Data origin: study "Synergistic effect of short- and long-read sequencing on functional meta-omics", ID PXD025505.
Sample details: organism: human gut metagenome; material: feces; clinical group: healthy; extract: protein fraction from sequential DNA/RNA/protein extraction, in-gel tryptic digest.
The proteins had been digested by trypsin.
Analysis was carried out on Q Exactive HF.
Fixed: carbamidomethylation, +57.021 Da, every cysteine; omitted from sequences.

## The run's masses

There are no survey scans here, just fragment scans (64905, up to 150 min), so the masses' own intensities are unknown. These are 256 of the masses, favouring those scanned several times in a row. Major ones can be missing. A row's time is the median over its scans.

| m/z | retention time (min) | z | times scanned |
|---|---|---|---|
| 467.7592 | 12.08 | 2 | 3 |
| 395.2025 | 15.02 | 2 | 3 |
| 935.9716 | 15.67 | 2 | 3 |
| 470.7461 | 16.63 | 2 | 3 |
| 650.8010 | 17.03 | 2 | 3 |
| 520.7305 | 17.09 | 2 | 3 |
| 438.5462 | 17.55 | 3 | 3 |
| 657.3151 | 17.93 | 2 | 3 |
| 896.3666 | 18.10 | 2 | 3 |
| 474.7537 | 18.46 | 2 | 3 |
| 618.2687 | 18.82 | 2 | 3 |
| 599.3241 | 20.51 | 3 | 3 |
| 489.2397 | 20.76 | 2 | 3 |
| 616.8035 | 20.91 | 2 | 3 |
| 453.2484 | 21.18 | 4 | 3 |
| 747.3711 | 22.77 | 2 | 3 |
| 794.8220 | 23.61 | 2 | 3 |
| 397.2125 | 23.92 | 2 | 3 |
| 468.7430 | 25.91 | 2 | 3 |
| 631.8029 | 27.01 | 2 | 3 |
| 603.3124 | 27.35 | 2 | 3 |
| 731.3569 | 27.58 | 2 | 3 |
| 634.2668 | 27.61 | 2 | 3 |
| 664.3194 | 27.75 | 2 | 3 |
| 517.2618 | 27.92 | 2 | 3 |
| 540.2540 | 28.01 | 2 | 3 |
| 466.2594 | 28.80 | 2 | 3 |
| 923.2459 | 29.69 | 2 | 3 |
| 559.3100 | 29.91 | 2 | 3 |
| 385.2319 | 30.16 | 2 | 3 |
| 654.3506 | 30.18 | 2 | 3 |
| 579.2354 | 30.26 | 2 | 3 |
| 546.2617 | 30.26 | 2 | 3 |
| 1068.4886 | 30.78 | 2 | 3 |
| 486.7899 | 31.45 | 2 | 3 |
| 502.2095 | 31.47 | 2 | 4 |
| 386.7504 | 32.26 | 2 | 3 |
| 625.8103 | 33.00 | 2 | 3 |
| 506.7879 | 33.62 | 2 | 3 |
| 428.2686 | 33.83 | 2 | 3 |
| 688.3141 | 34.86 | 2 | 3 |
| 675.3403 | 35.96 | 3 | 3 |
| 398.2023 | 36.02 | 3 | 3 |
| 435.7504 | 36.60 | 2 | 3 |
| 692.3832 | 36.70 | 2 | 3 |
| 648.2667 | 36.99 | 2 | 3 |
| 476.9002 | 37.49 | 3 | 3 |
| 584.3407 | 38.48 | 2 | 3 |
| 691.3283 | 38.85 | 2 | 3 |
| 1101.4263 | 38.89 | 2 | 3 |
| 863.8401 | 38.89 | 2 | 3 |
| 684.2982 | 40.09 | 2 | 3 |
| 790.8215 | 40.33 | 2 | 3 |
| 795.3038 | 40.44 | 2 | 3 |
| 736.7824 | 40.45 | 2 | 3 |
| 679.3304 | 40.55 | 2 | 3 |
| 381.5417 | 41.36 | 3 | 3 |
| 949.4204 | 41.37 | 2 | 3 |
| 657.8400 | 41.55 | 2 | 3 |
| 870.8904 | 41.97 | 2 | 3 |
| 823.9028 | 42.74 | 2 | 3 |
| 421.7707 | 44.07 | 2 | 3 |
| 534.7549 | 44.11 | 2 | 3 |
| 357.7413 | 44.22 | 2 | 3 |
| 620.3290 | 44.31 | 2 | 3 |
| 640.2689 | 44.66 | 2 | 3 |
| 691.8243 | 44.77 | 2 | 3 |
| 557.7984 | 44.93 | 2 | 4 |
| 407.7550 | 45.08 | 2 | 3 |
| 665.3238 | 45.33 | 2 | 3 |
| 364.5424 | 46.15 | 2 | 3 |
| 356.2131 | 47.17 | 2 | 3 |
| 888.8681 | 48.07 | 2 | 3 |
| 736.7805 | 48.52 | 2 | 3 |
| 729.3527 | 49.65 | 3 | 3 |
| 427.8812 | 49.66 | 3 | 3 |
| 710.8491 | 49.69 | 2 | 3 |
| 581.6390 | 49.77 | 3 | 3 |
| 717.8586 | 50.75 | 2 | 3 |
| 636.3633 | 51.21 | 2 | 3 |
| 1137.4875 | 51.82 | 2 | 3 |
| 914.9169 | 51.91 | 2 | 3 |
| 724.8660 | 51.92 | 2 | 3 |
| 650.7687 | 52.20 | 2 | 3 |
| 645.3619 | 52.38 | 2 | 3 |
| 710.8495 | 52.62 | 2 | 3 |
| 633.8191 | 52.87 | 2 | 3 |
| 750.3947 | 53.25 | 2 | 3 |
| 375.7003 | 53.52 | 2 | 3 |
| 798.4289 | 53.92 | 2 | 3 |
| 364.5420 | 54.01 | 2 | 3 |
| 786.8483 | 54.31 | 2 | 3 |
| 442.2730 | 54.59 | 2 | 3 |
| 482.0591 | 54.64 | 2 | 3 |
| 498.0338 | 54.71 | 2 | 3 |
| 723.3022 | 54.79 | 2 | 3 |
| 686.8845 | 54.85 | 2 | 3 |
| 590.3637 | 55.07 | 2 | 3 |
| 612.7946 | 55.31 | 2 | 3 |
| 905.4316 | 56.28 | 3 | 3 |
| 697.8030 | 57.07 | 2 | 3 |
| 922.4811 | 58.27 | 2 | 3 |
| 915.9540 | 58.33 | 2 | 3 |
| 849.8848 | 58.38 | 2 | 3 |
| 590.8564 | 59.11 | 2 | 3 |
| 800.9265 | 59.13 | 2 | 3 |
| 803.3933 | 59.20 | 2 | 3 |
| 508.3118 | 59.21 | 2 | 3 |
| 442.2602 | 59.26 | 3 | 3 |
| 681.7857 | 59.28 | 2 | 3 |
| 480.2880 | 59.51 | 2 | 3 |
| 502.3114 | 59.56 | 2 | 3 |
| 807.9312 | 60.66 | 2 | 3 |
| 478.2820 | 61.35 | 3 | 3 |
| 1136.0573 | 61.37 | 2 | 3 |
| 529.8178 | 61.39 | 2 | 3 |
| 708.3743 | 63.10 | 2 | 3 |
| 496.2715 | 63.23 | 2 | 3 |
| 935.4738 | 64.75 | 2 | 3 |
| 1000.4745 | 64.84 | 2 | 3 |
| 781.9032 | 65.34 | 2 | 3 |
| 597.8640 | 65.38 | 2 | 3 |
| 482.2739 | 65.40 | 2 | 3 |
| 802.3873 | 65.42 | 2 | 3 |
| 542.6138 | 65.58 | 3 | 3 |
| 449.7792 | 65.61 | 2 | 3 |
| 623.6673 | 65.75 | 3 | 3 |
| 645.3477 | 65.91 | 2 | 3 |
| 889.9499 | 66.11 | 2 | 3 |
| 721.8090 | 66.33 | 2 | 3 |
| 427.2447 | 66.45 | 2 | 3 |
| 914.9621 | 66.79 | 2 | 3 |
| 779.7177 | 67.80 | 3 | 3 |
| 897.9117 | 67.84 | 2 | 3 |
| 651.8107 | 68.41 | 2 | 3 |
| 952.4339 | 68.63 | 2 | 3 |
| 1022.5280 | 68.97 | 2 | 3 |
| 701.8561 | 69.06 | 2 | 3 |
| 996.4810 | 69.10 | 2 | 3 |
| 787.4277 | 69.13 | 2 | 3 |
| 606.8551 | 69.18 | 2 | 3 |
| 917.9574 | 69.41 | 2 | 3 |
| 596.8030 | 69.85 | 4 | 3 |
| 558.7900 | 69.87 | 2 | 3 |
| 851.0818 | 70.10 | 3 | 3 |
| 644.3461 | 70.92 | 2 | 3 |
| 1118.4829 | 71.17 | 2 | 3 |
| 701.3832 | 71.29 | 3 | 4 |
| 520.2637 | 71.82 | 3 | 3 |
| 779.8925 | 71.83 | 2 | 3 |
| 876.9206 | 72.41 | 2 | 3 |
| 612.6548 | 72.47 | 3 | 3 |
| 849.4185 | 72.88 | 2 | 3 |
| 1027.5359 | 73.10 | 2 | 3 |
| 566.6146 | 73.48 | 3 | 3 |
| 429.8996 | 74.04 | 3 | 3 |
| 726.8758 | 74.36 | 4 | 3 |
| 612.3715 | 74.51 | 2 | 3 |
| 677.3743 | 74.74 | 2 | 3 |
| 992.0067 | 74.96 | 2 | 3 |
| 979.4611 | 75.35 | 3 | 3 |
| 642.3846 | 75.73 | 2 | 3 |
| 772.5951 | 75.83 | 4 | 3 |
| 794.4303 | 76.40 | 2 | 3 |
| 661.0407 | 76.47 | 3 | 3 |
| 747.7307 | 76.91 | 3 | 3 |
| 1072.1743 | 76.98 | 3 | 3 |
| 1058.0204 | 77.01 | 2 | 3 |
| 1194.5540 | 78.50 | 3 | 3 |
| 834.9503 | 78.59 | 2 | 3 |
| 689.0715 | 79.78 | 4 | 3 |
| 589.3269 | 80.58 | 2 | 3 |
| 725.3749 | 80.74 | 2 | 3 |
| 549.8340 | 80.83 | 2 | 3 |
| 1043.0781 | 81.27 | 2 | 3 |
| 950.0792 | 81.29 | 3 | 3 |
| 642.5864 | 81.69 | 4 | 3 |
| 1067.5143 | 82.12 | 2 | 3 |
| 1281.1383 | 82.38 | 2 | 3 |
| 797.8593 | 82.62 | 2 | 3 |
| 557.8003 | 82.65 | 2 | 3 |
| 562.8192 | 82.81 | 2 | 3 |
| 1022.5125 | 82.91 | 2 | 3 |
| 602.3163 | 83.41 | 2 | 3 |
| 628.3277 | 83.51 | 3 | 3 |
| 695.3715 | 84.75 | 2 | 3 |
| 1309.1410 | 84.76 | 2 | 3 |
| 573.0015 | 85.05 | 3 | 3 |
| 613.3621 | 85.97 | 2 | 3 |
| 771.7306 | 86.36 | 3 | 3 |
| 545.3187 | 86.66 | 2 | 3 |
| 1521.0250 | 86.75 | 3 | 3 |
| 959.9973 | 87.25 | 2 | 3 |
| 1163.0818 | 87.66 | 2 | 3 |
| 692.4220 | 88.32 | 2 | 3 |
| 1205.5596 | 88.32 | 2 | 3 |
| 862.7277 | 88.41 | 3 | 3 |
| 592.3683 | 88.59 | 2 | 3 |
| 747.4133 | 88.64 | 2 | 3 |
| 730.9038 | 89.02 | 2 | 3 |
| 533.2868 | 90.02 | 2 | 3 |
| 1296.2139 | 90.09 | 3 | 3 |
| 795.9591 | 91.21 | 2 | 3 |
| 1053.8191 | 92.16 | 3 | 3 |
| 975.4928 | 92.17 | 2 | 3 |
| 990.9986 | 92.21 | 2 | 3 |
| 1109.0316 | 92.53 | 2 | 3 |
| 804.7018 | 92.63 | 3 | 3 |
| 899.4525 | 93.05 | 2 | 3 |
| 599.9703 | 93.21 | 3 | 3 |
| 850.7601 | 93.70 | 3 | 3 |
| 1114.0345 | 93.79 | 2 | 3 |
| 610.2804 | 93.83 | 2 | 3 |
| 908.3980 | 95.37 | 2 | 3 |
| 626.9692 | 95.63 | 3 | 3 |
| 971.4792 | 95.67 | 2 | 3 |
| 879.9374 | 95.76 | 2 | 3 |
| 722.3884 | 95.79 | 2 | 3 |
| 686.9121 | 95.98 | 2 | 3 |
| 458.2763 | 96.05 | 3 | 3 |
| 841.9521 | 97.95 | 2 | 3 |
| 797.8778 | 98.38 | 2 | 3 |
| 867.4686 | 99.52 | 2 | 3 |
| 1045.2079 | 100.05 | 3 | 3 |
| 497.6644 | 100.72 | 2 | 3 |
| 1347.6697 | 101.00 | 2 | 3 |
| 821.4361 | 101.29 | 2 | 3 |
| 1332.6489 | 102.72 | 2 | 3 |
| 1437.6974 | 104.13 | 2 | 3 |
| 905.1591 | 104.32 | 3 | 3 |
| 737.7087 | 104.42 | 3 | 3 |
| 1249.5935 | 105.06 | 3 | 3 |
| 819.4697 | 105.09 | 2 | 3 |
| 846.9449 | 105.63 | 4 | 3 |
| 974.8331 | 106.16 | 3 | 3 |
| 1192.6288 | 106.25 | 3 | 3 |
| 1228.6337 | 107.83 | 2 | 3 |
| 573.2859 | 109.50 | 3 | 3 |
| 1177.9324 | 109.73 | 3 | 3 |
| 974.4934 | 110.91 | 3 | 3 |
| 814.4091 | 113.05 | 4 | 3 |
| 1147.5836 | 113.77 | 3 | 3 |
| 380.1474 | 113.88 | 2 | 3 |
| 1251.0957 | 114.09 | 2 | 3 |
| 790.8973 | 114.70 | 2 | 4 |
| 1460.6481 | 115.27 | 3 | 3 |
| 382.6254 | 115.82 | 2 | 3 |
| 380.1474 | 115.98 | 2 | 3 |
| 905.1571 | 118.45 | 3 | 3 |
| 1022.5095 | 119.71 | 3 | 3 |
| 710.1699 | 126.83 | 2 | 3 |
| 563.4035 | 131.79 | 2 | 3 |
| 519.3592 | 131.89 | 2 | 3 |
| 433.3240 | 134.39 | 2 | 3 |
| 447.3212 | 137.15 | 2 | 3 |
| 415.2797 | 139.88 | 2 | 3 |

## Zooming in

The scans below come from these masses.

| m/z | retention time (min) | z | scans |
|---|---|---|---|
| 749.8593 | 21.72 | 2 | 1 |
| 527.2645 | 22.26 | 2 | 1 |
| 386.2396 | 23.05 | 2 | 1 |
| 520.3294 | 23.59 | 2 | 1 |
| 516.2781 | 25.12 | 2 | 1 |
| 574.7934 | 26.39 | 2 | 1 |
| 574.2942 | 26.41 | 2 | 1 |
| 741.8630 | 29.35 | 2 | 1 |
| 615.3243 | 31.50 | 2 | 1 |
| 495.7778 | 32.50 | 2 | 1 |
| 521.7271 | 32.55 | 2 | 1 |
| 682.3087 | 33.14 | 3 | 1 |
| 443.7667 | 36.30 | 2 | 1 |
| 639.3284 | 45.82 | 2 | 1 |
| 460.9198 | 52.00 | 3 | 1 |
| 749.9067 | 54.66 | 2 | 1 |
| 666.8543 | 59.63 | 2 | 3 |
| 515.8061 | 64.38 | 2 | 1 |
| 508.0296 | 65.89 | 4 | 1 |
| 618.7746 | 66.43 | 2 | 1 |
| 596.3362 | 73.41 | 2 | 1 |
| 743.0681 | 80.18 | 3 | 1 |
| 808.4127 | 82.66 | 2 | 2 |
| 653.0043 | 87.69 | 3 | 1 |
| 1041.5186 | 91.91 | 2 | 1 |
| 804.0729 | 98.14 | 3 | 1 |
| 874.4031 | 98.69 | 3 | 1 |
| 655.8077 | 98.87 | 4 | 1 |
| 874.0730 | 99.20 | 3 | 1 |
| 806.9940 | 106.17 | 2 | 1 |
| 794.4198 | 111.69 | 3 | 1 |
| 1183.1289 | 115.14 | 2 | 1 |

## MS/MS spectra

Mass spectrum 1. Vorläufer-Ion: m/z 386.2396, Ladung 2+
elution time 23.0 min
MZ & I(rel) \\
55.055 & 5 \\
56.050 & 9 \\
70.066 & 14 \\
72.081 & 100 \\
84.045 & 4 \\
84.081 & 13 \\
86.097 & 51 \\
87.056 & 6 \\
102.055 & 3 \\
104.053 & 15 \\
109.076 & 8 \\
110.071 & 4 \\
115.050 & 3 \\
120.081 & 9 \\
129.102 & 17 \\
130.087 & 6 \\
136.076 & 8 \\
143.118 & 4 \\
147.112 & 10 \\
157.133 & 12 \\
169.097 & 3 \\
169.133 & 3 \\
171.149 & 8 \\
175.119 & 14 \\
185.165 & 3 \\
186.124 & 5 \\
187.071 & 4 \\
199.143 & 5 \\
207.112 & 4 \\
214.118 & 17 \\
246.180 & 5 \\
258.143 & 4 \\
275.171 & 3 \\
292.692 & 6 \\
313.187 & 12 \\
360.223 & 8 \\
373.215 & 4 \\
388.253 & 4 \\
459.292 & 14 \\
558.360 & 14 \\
Leading candidate: GGVVVNVK [95%]
Fragment annotation:
147.112 y1
246.180 y2
360.223 y3
459.292 y4
558.360 y5
115.050 b2
214.118 b3
313.187 b4
129.102 y1-H2O
130.087 y1-NH3
87.056 a2
186.124 a3
171.149 int. VV-CO
199.143 int. VV
72.081 V immonium
84.081 K-NH3 immonium

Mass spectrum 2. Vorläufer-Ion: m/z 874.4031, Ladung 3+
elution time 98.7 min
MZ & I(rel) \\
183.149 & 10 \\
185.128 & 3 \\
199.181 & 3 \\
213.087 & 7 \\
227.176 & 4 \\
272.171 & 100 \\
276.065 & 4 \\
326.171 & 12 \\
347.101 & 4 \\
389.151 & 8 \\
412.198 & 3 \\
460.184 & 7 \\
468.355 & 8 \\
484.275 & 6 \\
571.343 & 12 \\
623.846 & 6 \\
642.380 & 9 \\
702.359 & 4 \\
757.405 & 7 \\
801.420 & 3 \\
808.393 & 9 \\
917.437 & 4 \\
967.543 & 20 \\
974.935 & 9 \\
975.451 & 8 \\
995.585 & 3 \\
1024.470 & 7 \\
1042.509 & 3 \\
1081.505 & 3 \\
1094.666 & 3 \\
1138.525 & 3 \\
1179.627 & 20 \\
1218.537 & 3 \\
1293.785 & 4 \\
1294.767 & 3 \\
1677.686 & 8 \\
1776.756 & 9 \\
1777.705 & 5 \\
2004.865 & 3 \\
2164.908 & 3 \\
Leading candidate: IACDLVDEGMRTEEEAVAMIDPR isolated at M+1 [40%]
Fragment annotation:
272.171 y2
702.359 y6
801.420 y7
917.437 y16²⁺
974.935 y17²⁺
1024.470 y18²⁺
1138.525 y20²⁺
1218.537 y21²⁺
185.128 b2
460.184 b4
213.087 int. DP
276.065 int. CD
326.171 int. IDP
347.101 int. ACD

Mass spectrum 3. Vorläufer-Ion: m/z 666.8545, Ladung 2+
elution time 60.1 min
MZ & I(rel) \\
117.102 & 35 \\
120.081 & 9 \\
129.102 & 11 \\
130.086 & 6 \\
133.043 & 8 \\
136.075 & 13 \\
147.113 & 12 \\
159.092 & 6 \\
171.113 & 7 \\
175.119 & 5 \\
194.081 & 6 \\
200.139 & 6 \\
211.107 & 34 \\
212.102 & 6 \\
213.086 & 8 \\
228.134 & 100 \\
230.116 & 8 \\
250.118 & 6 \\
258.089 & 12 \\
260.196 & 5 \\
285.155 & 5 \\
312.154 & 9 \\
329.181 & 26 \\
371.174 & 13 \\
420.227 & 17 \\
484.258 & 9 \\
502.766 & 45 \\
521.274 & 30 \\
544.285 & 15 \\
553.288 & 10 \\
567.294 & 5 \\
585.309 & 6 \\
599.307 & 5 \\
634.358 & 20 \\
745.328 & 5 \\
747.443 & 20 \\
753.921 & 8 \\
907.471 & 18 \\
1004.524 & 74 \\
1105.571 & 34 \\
Leading candidate: VQTPCLLTCIK [99%]
Fragment annotation:
147.113 y1
260.196 y2
420.227 y3
521.274 y4
634.358 y5
747.443 y6
907.471 y7
1004.524 y8
502.766 y8²⁺
1105.571 y9
553.288 y9²⁺
228.134 b2
329.181 b3
129.102 y1-H2O
130.086 y1-NH3
544.285 y9-H2O²⁺
211.107 b2-NH3
312.154 b3-NH3
200.139 a2
258.089 int. PC
371.174 int. PCL
484.258 int. PCLL
585.309 int. PCLLT
133.043 C(cam) immonium

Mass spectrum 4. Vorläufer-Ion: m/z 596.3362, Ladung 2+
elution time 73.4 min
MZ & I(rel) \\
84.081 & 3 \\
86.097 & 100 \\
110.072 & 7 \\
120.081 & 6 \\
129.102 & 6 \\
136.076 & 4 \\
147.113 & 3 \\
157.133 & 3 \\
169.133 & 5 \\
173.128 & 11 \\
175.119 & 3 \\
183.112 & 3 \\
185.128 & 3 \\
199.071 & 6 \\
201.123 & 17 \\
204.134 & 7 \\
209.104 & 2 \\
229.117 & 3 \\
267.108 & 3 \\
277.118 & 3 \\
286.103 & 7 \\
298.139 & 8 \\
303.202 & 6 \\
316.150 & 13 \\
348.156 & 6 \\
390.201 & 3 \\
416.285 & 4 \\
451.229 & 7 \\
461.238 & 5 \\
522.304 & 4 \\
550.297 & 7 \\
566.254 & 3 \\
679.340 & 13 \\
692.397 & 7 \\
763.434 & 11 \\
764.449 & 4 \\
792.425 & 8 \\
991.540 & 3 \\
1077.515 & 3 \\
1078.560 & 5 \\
Leading candidate: LSDIAFELVGK [99%]
Fragment annotation:
147.113 y1
204.134 y2
303.202 y3
416.285 y4
692.397 y6
763.434 y7
991.540 y9
201.123 b2
316.150 b3
129.102 y1-H2O
183.112 b2-H2O
298.139 b3-H2O
173.128 a2
157.133 int. IA-CO
185.128 int. IA
229.117 int. DI
277.118 int. FE
348.156 int. AFE
390.201 int. FEL
461.238 int. IAFE
84.081 K-NH3 immonium
86.097 L/I immonium
120.081 F immonium

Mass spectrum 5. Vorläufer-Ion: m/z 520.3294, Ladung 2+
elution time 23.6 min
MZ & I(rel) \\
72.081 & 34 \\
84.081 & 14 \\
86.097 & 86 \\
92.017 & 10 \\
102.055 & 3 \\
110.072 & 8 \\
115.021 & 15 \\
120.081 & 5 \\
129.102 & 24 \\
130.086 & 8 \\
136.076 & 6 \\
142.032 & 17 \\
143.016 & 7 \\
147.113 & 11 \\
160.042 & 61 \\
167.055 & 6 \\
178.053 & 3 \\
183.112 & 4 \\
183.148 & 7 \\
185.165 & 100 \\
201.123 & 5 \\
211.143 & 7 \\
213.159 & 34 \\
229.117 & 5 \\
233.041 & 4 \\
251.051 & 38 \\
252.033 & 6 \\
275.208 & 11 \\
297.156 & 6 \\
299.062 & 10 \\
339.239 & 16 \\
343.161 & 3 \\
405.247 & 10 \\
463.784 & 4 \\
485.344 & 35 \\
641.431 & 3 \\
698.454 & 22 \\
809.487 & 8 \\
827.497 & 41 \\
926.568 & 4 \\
Leading candidate: LVEGGVPIKK [99%]
Fragment annotation:
147.113 y1
275.208 y2
485.344 y4
641.431 y6
698.454 y7
827.497 y8
926.568 y9
463.784 y9²⁺
213.159 b2
129.102 y1-H2O
130.086 y1-NH3
809.487 y8-H2O
405.247 y8-H2O²⁺
185.165 a2
183.148 int. PI-CO
201.123 int. VE-CO
211.143 int. PI
229.117 int. VE
339.239 int. PIK
343.161 int. VEGG
72.081 V immonium
84.081 K-NH3 immonium
86.097 L/I immonium
102.055 E immonium

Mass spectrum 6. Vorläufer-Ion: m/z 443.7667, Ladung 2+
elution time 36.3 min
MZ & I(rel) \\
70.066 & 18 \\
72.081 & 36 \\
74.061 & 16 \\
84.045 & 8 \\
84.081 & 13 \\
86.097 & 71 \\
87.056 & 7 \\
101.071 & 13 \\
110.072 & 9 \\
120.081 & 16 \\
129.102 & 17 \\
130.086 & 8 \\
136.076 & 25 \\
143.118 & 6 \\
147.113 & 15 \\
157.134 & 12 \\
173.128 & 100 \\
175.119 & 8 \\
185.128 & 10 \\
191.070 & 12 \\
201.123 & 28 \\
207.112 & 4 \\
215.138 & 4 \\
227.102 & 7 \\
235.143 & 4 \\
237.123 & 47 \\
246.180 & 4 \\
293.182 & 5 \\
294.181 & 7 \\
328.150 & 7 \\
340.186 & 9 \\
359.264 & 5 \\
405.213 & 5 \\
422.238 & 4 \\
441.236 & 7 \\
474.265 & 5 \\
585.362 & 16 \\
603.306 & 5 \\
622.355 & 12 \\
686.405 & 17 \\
Leading candidate: SITPEIVK [99%]
Fragment annotation:
147.113 y1
246.180 y2
359.264 y3
585.362 y5
293.182 y5²⁺
686.405 y6
201.123 b2
129.102 y1-H2O
130.086 y1-NH3
173.128 a2
215.138 int. IT
227.102 int. PE
328.150 int. TPE
340.186 int. PEI
441.236 int. ITPE
70.066 P immonium
72.081 V immonium
74.061 T immonium
84.045 E-H2O immonium
84.081 K-NH3 immonium
86.097 L/I immonium

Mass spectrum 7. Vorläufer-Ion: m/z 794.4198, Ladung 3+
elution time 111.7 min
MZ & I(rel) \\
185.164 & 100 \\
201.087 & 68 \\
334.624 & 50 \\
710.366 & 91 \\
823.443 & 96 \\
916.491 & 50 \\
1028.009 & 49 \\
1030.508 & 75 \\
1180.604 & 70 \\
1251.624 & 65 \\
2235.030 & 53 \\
Leading candidate: VIIAM(ox)GSINDVAEEVIDYLTAK isolated at M+1 [90%]
Fragment annotation:
710.366 y6
823.443 y7
1180.604 y10
1251.624 y11
1028.009 y19²⁺
1030.508 b10
185.164 a2

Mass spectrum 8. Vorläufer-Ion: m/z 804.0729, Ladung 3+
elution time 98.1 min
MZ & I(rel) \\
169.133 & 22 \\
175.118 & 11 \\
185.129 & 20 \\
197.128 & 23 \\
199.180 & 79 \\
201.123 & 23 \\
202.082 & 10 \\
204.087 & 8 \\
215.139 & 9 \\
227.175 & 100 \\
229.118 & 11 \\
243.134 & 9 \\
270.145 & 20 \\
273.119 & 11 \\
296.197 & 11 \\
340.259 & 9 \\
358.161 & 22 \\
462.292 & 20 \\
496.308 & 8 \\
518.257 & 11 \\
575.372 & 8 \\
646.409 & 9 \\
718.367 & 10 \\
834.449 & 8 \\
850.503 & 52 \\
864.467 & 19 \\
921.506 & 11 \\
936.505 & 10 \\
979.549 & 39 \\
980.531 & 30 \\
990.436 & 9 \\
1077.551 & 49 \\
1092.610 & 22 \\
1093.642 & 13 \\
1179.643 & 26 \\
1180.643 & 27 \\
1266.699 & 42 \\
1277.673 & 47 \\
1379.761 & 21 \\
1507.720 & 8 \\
Leading candidate: no reliable match

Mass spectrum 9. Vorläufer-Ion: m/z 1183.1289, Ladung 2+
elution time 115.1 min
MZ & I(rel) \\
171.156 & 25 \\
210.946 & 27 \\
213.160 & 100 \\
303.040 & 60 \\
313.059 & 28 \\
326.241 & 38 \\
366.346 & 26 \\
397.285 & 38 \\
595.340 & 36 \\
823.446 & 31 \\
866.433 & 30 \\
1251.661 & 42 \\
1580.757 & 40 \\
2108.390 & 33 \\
Leading candidate: VIIAMGSINDVAEEVIDYLTAK isolated at M+1 [55%]; alternatively VIIAMGSIN(deam)DVAEEVIDYLTAK [30%]
The 1 Da shift has two readings: isotope or deamidation.
Fragment annotation for the leading candidate:
595.340 y5
823.446 y7
1251.661 y11
213.160 b2
326.241 b3
397.285 b4

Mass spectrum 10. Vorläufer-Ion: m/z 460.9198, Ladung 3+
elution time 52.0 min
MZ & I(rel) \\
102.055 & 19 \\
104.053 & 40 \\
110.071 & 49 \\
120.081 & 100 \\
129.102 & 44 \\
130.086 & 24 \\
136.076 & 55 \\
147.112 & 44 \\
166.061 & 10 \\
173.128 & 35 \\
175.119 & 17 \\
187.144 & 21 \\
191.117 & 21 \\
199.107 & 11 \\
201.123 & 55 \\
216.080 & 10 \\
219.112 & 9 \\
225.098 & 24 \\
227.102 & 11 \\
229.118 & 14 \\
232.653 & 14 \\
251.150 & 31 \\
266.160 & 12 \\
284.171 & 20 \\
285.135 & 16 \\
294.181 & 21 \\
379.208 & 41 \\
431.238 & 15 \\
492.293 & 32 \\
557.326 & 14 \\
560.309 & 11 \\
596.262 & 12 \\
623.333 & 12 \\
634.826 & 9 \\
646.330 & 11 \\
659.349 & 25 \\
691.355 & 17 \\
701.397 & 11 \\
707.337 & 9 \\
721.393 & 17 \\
Leading candidate: LHQIMVDIFHK [99%]
Fragment annotation:
147.112 y1
284.171 y2
431.238 y3
659.349 y5
251.150 b2
379.208 b3
492.293 b4
623.333 b5
129.102 y1-H2O
130.086 y1-NH3
266.160 y2-H2O
201.123 int. DI-CO
229.118 int. DI
285.135 int. FH
104.053 M immonium
110.071 H immonium
120.081 F immonium

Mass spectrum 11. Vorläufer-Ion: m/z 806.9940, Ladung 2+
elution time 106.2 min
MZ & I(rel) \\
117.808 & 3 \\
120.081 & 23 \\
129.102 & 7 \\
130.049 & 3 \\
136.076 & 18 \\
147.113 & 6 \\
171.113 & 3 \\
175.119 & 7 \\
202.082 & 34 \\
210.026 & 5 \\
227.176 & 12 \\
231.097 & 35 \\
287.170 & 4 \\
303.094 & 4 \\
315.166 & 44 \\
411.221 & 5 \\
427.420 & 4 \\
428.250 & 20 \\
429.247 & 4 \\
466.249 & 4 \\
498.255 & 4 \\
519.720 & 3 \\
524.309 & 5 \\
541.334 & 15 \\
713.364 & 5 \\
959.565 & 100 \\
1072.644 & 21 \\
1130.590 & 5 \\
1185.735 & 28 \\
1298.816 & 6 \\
Leading candidate: SNLILIPLVLAGYAR [99%]
Fragment annotation:
175.119 y1
959.565 y9
1072.644 y10
1185.735 y11
1298.816 y12
202.082 b2
315.166 b3
428.250 b4
541.334 b5
411.221 b4-NH3
524.309 b5-NH3
287.170 a3
227.176 int. LI
136.076 Y immonium

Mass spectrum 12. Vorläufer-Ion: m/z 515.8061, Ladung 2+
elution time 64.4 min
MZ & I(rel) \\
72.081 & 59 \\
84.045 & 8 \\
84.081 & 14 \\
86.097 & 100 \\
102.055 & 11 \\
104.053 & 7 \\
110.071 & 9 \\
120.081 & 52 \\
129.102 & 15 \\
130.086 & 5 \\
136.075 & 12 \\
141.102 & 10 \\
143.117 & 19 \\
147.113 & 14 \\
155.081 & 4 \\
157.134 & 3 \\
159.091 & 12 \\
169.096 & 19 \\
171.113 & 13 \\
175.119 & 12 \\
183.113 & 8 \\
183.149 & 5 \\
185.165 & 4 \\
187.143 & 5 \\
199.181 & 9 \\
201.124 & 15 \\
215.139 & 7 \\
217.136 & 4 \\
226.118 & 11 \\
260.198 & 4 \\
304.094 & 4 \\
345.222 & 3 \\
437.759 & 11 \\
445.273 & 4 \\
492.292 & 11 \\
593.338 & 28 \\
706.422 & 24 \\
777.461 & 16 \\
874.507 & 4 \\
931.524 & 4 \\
Leading candidate: VGPALTFGLR [99%]
Fragment annotation:
175.119 y1
345.222 y3
492.292 y4
593.338 y5
706.422 y6
777.461 y7
874.507 y8
437.759 y8²⁺
931.524 y9
129.102 a2
141.102 int. PA-CO
143.117 int. GL-CO
155.081 int. GP
169.096 int. PA
171.113 int. GL
187.143 int. LT-CO
215.139 int. LT
226.118 int. GPA
72.081 V immonium
86.097 L/I immonium
120.081 F immonium

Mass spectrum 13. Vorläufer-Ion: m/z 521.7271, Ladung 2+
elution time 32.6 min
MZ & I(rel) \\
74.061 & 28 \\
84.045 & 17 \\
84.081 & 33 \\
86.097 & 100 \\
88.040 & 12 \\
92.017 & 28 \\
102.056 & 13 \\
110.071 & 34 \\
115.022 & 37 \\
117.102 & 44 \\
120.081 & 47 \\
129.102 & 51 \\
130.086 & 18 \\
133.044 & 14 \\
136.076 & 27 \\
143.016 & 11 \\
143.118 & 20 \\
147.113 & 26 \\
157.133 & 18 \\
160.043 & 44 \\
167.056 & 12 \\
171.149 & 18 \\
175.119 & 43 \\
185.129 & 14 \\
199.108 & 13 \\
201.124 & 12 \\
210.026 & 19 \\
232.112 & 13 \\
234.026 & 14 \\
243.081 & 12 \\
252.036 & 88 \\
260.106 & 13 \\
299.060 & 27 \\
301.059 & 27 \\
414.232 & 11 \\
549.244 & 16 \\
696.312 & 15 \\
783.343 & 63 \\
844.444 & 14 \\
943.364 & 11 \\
Leading candidate: VCSFCVDR [99%]
Fragment annotation:
175.119 y1
549.244 y4
696.312 y5
783.343 y6
943.364 y7
260.106 b2
232.112 a2
88.040 D immonium
120.081 F immonium
133.044 C(cam) immonium

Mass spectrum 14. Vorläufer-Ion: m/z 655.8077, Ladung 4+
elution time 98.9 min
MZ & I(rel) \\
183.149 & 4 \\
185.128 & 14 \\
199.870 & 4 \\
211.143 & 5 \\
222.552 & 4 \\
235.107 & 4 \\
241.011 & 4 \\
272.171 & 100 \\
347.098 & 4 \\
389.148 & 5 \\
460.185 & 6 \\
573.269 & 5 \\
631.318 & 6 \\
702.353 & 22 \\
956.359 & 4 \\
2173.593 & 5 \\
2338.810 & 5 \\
Leading candidate: IACDLVDEGMRTEEEAVAMIDPR [90%]
Fragment annotation:
272.171 y2
631.318 y5
702.353 y6
185.128 b2
460.185 b4
573.269 b5
347.098 int. ACD
389.148 int. CDL

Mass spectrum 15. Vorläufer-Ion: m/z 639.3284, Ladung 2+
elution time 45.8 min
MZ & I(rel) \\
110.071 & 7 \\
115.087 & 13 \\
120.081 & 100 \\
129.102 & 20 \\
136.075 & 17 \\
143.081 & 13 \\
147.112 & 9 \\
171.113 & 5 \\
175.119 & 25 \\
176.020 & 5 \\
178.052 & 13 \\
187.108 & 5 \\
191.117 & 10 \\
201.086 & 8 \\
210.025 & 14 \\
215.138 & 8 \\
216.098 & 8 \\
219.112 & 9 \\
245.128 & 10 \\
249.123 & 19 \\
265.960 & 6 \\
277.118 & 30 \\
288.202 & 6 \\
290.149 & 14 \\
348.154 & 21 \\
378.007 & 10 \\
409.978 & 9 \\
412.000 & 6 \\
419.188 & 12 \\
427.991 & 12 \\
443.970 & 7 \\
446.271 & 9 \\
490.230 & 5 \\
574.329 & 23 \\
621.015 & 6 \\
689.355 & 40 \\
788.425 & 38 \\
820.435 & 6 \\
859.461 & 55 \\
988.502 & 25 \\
Leading candidate: AAFEAVDQSAIR [99%]
Fragment annotation:
175.119 y1
288.202 y2
446.271 y4
574.329 y5
689.355 y6
788.425 y7
859.461 y8
988.502 y9
143.081 b2
290.149 b3
419.188 b4
490.230 b5
115.087 a2
171.113 int. AV
191.117 int. AF-CO
201.086 int. EA
216.098 int. QS
219.112 int. AF
249.123 int. FE-CO
277.118 int. FE
348.154 int. AFE
120.081 F immonium

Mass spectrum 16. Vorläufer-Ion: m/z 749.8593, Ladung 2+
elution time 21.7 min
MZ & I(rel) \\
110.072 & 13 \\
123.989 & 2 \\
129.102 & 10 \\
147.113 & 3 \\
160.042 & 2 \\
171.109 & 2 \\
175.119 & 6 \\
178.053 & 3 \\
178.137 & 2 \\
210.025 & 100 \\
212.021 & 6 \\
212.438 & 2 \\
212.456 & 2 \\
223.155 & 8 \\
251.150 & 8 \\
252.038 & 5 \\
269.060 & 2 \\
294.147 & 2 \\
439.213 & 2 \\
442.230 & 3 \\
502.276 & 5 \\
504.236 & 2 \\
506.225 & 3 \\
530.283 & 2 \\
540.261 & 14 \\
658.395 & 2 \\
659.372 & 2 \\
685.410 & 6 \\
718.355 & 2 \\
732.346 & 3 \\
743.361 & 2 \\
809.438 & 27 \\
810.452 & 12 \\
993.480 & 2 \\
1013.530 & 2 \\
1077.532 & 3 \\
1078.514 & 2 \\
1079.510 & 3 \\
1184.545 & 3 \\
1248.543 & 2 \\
Leading candidate: HLGSYLQGHPDM(ox)K [90%]
Fragment annotation:
147.113 y1
294.147 y2
506.225 y4
1248.543 y11
251.150 b2
993.480 b9
129.102 y1-H2O
442.230 y4-CH4SO
540.261 b5-H2O
223.155 a2
110.072 H immonium

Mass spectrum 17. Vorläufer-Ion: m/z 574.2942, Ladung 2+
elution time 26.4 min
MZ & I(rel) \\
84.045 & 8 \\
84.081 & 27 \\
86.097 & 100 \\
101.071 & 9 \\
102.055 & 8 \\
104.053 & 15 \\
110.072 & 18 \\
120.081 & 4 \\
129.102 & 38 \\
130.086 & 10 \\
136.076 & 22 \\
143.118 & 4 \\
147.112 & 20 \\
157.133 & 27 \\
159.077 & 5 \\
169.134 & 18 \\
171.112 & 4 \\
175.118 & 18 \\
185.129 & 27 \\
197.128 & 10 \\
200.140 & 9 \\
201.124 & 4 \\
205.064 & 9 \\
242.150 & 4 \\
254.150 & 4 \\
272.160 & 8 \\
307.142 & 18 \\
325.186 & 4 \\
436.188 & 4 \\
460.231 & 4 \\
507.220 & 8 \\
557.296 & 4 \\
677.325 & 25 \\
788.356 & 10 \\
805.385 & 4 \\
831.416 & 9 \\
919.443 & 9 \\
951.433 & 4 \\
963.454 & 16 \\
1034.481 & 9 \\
Leading candidate: IASAQGLAECK [99%]
Fragment annotation:
147.112 y1
307.142 y2
436.188 y3
507.220 y4
677.325 y6
805.385 y7
963.454 y9
1034.481 y10
185.129 b2
272.160 b3
129.102 y1-H2O
130.086 y1-NH3
788.356 y7-NH3
254.150 b3-H2O
325.186 b4-H2O
157.133 a2
143.118 int. GL-CO
159.077 int. AS
171.112 int. GL
242.150 int. GLA
84.045 E-H2O immonium
84.081 K-NH3 immonium
86.097 L/I immonium
101.071 Q immonium
102.055 E immonium

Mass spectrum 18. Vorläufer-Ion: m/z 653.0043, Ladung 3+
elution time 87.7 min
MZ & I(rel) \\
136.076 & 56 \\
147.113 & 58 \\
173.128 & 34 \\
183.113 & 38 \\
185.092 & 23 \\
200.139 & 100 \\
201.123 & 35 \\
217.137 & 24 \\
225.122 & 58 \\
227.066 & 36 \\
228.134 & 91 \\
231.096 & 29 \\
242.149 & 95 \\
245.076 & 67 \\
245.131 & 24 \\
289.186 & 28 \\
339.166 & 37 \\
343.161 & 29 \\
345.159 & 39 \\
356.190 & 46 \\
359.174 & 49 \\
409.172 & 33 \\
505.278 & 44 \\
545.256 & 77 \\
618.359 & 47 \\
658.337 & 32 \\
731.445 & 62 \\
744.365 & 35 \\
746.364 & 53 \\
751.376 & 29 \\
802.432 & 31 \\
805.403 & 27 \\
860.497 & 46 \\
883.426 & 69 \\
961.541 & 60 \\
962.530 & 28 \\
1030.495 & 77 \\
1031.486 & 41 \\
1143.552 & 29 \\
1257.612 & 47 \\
Leading candidate: LQNIMVNIFHNLDDAAK isolated at M+1 [99%]
Fragment annotation:
147.113 y1
289.186 y3
746.364 y7
883.426 y8
1030.495 y9
1257.612 y11
744.365 y13²⁺
242.149 b2
356.190 b3
200.139 y2-H2O
201.123 y2-NH3
225.122 b2-NH3
339.166 b3-NH3
343.161 int. NLD
345.159 int. MVN
359.174 int. NIM

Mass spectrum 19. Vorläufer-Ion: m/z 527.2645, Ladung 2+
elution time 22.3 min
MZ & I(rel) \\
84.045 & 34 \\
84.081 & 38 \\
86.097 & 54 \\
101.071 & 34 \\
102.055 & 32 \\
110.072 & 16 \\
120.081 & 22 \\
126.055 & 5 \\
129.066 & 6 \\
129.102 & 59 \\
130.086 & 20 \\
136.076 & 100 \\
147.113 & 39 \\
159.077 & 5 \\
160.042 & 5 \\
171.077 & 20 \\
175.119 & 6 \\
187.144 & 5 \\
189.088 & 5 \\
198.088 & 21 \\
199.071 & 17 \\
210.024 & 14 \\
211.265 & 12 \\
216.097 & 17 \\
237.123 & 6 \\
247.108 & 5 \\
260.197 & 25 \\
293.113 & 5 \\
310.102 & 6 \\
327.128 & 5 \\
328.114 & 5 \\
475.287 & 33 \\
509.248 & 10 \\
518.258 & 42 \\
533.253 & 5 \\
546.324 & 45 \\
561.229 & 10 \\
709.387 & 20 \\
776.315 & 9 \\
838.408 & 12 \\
Leading candidate: QSEYASQLK [99%]
Fragment annotation:
147.113 y1
260.197 y2
475.287 y4
546.324 y5
709.387 y6
216.097 b2
129.102 y1-H2O
130.086 y1-NH3
198.088 b2-H2O
199.071 b2-NH3
327.128 b3-H2O
328.114 b3-NH3
561.229 b5-H2O
776.315 b7-H2O
101.071 a1
518.258 precursor-H2O²⁺
159.077 int. AS
293.113 int. EY
84.045 E-H2O immonium
84.081 K-NH3 immonium
86.097 L/I immonium
102.055 E immonium
136.076 Y immonium

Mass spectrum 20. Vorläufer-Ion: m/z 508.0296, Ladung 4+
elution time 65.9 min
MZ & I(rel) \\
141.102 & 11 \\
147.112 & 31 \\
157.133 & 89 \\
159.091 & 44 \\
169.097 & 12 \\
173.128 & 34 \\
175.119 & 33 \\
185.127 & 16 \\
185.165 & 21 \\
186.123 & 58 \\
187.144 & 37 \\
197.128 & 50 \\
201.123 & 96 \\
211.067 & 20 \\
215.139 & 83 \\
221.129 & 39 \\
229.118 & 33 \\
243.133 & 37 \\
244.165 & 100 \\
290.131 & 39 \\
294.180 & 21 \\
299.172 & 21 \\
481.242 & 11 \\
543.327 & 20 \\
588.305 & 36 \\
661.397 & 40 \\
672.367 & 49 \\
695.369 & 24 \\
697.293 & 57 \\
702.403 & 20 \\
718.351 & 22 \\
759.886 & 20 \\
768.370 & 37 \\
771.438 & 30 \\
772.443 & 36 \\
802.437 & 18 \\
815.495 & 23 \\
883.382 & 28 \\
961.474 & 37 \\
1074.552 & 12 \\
Leading candidate: AINVLETITLDKESAHFK [99%]
Fragment annotation:
147.112 y1
294.180 y2
718.351 y6
961.474 y8
481.242 y8²⁺
1074.552 y9
588.305 y10²⁺
695.369 y12²⁺
759.886 y13²⁺
185.127 b2
299.172 b3
243.133 y4-NH3²⁺
157.133 a2

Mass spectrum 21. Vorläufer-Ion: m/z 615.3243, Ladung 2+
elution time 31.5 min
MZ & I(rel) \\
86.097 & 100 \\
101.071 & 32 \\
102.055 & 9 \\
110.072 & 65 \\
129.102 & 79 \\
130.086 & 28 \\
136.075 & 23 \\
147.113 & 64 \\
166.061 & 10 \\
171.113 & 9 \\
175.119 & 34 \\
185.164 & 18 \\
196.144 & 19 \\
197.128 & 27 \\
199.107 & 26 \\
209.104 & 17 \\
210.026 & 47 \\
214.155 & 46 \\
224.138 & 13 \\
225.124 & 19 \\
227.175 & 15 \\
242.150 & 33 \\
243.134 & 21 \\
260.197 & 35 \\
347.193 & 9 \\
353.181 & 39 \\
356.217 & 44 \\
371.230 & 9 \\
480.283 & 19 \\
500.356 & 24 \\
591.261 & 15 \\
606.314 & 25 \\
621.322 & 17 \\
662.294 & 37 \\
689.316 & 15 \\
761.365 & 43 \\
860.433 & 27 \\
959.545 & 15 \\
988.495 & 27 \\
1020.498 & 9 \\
Leading candidate: QIQVVAEDAEK [99%]
Fragment annotation:
147.113 y1
347.193 y3
591.261 y5
662.294 y6
761.365 y7
860.433 y8
988.495 y9
242.150 b2
129.102 y1-H2O
130.086 y1-NH3
224.138 b2-H2O
225.124 b2-NH3
353.181 b3-NH3
101.071 a1
214.155 a2
606.314 precursor-H2O²⁺
171.113 int. VA
86.097 L/I immonium
102.055 E immonium

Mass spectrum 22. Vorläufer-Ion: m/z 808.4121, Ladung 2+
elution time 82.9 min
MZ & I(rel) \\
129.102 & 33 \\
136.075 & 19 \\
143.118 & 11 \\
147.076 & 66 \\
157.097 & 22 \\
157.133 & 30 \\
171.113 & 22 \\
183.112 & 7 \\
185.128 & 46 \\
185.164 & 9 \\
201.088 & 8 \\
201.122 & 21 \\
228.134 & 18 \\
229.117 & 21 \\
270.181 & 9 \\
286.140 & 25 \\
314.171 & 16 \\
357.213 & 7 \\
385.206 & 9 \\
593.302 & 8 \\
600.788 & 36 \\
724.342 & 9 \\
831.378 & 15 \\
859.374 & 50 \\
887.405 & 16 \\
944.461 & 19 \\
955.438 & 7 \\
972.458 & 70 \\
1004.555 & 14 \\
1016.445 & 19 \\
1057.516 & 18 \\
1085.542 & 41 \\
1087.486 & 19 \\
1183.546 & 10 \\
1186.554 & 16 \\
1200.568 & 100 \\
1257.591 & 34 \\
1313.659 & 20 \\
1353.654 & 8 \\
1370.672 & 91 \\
Leading candidate: IAEYMNHLIDIGVAG [99%]
Fragment annotation:
147.076 y2
185.128 b2
314.171 b3
859.374 b7
972.458 b8
1085.542 b9
1200.568 b10
600.788 b10²⁺
1313.659 b11
1370.672 b12
228.134 y3-H2O
955.438 b8-NH3
1183.546 b10-NH3
1353.654 b12-NH3
157.133 a2
831.378 a7
944.461 a8
129.102 int. GV-CO
143.118 int. IG-CO
157.097 int. GV
171.113 int. IG
201.088 int. AE
201.122 int. ID-CO
229.117 int. ID
270.181 int. IGV
286.140 int. DIG
385.206 int. DIGV
136.075 Y immonium

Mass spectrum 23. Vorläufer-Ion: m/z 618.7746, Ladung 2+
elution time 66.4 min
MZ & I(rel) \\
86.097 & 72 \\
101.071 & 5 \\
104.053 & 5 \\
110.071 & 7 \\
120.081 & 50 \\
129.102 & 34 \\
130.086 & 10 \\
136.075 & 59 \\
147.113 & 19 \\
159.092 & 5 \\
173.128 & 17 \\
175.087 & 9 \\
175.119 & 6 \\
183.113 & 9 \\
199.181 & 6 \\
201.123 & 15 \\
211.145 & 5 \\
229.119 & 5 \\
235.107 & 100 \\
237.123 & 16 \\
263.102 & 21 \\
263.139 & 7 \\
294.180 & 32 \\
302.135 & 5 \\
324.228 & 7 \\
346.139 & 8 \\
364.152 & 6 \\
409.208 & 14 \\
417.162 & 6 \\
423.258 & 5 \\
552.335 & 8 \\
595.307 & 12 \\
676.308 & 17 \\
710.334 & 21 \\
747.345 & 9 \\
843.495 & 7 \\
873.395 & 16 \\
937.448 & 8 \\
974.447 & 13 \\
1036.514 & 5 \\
Leading candidate: DFTYDSVDFK [99%]
Fragment annotation:
147.113 y1
294.180 y2
409.208 y3
595.307 y5
710.334 y6
873.395 y7
974.447 y8
263.102 b2
364.152 b3
129.102 y1-H2O
130.086 y1-NH3
346.139 b3-H2O
235.107 a2
302.135 int. DSV
417.162 int. DSVD
120.081 F immonium
136.075 Y immonium

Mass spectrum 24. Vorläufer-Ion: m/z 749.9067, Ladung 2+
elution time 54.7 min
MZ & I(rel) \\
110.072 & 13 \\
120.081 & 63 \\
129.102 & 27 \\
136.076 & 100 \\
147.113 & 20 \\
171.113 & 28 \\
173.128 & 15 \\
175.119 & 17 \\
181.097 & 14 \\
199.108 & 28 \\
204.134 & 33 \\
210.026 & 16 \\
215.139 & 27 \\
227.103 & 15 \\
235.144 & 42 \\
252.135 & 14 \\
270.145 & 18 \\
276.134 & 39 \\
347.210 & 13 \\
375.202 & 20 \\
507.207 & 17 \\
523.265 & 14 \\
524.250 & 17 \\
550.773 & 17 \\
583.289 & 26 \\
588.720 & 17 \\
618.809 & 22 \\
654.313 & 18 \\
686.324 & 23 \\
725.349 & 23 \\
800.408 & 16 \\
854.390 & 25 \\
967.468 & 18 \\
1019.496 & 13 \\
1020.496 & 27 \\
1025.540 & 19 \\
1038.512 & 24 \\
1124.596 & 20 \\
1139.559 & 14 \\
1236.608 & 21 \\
Leading candidate: GAFVVESIIHNQGK [85%]
Fragment annotation:
147.113 y1
204.134 y2
583.289 y5
1025.540 y9
1124.596 y10
276.134 b3
375.202 b4
129.102 y1-H2O
347.210 a4
110.072 H immonium
120.081 F immonium

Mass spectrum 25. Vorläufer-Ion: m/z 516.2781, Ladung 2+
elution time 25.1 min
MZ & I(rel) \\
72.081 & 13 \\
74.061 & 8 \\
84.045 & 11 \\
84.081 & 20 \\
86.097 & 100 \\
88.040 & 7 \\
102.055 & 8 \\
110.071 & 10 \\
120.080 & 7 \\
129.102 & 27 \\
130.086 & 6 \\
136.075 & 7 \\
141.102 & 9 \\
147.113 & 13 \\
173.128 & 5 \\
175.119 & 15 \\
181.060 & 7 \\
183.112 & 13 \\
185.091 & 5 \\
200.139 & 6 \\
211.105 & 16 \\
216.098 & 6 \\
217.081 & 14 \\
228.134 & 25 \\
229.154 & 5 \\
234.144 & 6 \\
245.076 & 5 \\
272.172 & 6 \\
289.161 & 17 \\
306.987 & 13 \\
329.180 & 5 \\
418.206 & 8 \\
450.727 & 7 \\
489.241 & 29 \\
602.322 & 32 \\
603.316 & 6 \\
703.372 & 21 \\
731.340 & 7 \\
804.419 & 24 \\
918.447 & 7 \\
Leading candidate: LNTTLAENR [99%]
Fragment annotation:
175.119 y1
289.161 y2
418.206 y3
489.241 y4
602.322 y5
703.372 y6
804.419 y7
228.134 b2
329.180 b3
450.727 y8-H2O²⁺
211.105 b2-NH3
200.139 a2
216.098 int. NT
74.061 T immonium
84.045 E-H2O immonium
86.097 L/I immonium
102.055 E immonium

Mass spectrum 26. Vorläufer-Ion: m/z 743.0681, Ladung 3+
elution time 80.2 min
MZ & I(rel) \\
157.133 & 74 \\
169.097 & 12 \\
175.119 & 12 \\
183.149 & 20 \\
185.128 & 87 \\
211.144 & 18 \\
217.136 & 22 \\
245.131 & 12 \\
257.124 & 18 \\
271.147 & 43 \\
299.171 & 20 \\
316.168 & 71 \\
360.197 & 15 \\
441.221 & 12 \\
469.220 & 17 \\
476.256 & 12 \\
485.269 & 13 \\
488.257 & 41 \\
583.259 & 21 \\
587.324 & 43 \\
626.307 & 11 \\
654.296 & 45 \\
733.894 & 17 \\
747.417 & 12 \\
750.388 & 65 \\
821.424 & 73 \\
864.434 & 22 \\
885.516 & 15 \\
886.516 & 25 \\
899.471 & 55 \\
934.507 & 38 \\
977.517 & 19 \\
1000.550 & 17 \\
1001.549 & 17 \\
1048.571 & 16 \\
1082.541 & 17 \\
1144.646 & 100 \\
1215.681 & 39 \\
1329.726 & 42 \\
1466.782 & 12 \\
Leading candidate: LAPGVDPNRLVVEPYANPFR isolated at M+3 [20%]; alternatively LAPGVDPN(deam)RLVVEPYANPFR isolated at M+2 [5%]
The 1 Da shift has two readings: isotope or deamidation.
Fragment annotation for the leading candidate:
175.119 y1
864.434 y7
185.128 b2
934.507 y16-H2O²⁺
157.133 a2

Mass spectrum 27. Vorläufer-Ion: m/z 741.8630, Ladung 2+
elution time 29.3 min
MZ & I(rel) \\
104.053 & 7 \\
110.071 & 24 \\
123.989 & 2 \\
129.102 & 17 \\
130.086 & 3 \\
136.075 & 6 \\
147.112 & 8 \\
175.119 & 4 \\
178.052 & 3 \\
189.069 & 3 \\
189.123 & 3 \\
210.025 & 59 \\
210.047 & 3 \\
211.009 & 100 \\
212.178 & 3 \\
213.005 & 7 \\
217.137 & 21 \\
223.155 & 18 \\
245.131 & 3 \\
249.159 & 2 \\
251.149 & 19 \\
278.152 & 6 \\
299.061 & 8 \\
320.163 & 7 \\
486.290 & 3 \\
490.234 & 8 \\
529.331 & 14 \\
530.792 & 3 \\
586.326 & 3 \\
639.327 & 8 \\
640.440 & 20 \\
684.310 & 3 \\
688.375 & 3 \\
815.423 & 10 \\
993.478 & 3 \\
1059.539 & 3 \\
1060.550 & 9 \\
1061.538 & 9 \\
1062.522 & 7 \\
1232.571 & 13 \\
Relative to scan 16, the neutral mass is about 15.99 Da lighter. Shared peaks include that scan's b2, b9 and y1. Shifted by that mass: scan 16's y2 to 278.152, y4 to 490.234, y11 to 1232.571.
Leading candidate: HLGSYLQGHPDMK [90%]
Fragment annotation:
147.112 y1
278.152 y2
490.234 y4
684.310 y6
1232.571 y11
251.149 b2
993.478 b9
129.102 y1-H2O
130.086 y1-NH3
223.155 a2
104.053 M immonium
110.071 H immonium
136.075 Y immonium

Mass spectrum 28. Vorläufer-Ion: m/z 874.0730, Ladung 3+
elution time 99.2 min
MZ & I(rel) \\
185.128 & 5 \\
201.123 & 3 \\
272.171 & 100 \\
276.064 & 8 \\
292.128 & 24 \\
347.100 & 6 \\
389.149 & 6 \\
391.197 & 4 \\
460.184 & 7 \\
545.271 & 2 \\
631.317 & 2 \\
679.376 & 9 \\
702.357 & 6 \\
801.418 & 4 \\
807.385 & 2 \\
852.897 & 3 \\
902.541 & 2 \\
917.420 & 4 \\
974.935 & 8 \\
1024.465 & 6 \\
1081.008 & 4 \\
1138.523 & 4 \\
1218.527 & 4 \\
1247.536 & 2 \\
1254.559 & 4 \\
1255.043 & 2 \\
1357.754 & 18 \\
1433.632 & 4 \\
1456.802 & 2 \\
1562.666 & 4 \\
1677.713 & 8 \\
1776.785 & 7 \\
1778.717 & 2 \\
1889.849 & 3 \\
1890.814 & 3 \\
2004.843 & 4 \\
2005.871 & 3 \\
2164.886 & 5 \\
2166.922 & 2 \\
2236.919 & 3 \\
The same neutral mass as scan 14, at another charge and at about the same time. Shared peaks include that scan's b2, b4, y2, y5 and y6.
Leading candidate: IACDLVDEGMRTEEEAVAMIDPR [99%]
Fragment annotation:
272.171 y2
631.317 y5
702.357 y6
801.418 y7
852.897 y15²⁺
917.420 y16²⁺
974.935 y17²⁺
1024.465 y18²⁺
1081.008 y19²⁺
1138.523 y20²⁺
1218.527 y21²⁺
185.128 b2
460.184 b4
276.064 int. CD
347.100 int. ACD
389.149 int. CDL

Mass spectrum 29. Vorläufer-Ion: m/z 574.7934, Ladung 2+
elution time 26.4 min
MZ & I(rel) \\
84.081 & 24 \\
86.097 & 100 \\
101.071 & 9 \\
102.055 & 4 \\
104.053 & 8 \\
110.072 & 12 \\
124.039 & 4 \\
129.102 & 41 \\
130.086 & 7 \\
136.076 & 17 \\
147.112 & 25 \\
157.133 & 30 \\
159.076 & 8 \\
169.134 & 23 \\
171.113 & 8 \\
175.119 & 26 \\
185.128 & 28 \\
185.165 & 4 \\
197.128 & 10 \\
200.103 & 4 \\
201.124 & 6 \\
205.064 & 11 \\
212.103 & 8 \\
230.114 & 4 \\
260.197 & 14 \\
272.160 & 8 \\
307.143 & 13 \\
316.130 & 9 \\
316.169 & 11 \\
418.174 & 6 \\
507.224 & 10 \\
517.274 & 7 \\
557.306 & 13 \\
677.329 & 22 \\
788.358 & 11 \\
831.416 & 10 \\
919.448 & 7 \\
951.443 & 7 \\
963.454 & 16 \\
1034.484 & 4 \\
Leading candidate: IASAQGLAECK isolated at M+1 [99%]
Fragment annotation:
147.112 y1
307.143 y2
507.224 y4
677.329 y6
963.454 y9
1034.484 y10
185.128 b2
272.160 b3
129.102 y1-H2O
130.086 y1-NH3
418.174 y3-H2O
788.358 y7-NH3
157.133 a2
159.076 int. AS
171.113 int. GL
200.103 int. AQ
212.103 int. ASA-H2O
230.114 int. ASA
84.081 K-NH3 immonium
86.097 L/I immonium
101.071 Q immonium
102.055 E immonium

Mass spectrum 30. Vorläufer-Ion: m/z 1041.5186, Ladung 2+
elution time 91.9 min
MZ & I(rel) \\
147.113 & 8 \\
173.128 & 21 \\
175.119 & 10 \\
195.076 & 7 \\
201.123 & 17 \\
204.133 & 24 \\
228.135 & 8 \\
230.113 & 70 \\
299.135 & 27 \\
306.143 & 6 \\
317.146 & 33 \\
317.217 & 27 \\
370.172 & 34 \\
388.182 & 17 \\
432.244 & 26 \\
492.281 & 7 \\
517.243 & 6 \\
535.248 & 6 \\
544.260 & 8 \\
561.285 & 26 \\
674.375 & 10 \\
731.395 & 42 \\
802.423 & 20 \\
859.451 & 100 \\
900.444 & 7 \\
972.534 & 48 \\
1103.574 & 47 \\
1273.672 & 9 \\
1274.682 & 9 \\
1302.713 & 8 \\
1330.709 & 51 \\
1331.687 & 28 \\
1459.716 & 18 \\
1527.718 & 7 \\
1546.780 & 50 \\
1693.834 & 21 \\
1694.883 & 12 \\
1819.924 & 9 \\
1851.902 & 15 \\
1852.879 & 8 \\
Leading candidate: TQSAFSEGGLMIGAGLEDLGK isolated at M+1 [99%]
Fragment annotation:
147.113 y1
204.133 y2
317.217 y3
432.244 y4
561.285 y5
674.375 y6
731.395 y7
802.423 y8
859.451 y9
972.534 y10
1103.574 y11
1273.672 y13
1330.709 y14
1546.780 y16
1693.834 y17
1851.902 y19
230.113 b2
317.146 b3
388.182 b4
535.248 b5
544.260 y5-NH3
299.135 b3-H2O
370.172 b4-H2O
517.243 b5-H2O
228.135 int. GGL
306.143 int. SAF
1274.682 y13+i

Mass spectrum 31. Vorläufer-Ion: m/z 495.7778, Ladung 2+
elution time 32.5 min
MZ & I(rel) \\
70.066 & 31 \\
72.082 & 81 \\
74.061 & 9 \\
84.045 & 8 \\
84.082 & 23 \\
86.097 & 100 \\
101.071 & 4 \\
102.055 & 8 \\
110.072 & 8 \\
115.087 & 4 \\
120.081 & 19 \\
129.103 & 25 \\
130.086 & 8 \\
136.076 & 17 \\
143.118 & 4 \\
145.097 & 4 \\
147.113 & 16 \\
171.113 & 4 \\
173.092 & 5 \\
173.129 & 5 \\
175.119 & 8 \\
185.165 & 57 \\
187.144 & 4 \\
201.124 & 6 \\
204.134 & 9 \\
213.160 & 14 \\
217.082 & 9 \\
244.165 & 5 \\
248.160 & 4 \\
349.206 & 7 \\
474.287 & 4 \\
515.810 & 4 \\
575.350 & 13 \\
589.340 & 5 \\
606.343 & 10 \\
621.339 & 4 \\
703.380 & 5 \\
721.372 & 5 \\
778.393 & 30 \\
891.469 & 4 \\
Leading candidate: VLGN(deam)GSLTTK [99%]
Fragment annotation:
147.113 y1
248.160 y2
349.206 y3
606.343 y6
721.372 y7
778.393 y8
891.469 y9
213.160 b2
129.103 y1-H2O
130.086 y1-NH3
185.165 a2
143.118 int. LG-CO
171.113 int. LG
173.129 int. SL-CO
201.124 int. SL
72.082 V immonium
74.061 T immonium
84.082 K-NH3 immonium
86.097 L/I immonium

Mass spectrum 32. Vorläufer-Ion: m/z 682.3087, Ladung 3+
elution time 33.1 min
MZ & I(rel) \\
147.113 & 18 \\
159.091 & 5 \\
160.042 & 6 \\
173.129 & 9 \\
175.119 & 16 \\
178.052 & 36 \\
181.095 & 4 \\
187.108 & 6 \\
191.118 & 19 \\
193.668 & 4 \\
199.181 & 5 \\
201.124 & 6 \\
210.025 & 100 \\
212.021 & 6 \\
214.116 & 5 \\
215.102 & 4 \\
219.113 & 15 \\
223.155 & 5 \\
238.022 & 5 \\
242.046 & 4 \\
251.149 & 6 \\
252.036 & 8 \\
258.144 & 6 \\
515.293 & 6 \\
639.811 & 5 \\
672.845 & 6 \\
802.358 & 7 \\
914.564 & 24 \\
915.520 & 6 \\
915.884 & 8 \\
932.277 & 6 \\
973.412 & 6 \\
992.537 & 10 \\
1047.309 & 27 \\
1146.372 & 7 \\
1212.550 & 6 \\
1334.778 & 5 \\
Leading candidate: no confident match

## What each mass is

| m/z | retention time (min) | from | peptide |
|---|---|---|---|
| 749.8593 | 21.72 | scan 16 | HLGSYLQGHPDM(ox)K |
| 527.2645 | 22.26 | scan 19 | QSEYASQLK |
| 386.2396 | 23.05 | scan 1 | GGVVVNVK |
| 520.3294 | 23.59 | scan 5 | LVEGGVPIKK |
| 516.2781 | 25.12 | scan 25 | LNTTLAENR |
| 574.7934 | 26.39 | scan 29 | IASAQGLAECK isolated at M+1 |
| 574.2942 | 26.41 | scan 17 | IASAQGLAECK |
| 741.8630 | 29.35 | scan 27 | HLGSYLQGHPDMK |
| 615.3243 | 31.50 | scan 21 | QIQVVAEDAEK |
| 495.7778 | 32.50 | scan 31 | VLGN(deam)GSLTTK |
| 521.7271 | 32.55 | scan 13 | VCSFCVDR |
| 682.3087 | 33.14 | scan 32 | unknown |
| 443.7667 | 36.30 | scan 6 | SITPEIVK |
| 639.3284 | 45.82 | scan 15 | AAFEAVDQSAIR |
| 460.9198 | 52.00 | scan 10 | LHQIMVDIFHK |
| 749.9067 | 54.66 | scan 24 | GAFVVESIIHNQGK |
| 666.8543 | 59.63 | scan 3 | VQTPCLLTCIK |
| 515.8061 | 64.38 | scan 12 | VGPALTFGLR |
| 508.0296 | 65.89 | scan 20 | AINVLETITLDKESAHFK |
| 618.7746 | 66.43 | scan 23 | DFTYDSVDFK |
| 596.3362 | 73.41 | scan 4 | LSDIAFELVGK |
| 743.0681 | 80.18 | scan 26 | LAPGVDPNRLVVEPYANPFR isolated at M+3 (only a guess) |
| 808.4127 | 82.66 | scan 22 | IAEYMNHLIDIGVAG |
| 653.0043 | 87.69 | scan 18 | LQNIMVNIFHNLDDAAK isolated at M+1 |
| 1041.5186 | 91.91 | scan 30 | TQSAFSEGGLMIGAGLEDLGK isolated at M+1 |
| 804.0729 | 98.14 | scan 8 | unknown |
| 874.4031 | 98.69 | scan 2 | IACDLVDEGMRTEEEAVAMIDPR isolated at M+1 (only a guess) |
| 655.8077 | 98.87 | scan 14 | IACDLVDEGMRTEEEAVAMIDPR |
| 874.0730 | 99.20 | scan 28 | IACDLVDEGMRTEEEAVAMIDPR |
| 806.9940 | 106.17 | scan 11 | SNLILIPLVLAGYAR |
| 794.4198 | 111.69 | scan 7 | VIIAM(ox)GSINDVAEEVIDYLTAK isolated at M+1 |
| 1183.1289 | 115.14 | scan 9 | VIIAMGSINDVAEEVIDYLTAK isolated at M+1 (uncertain) |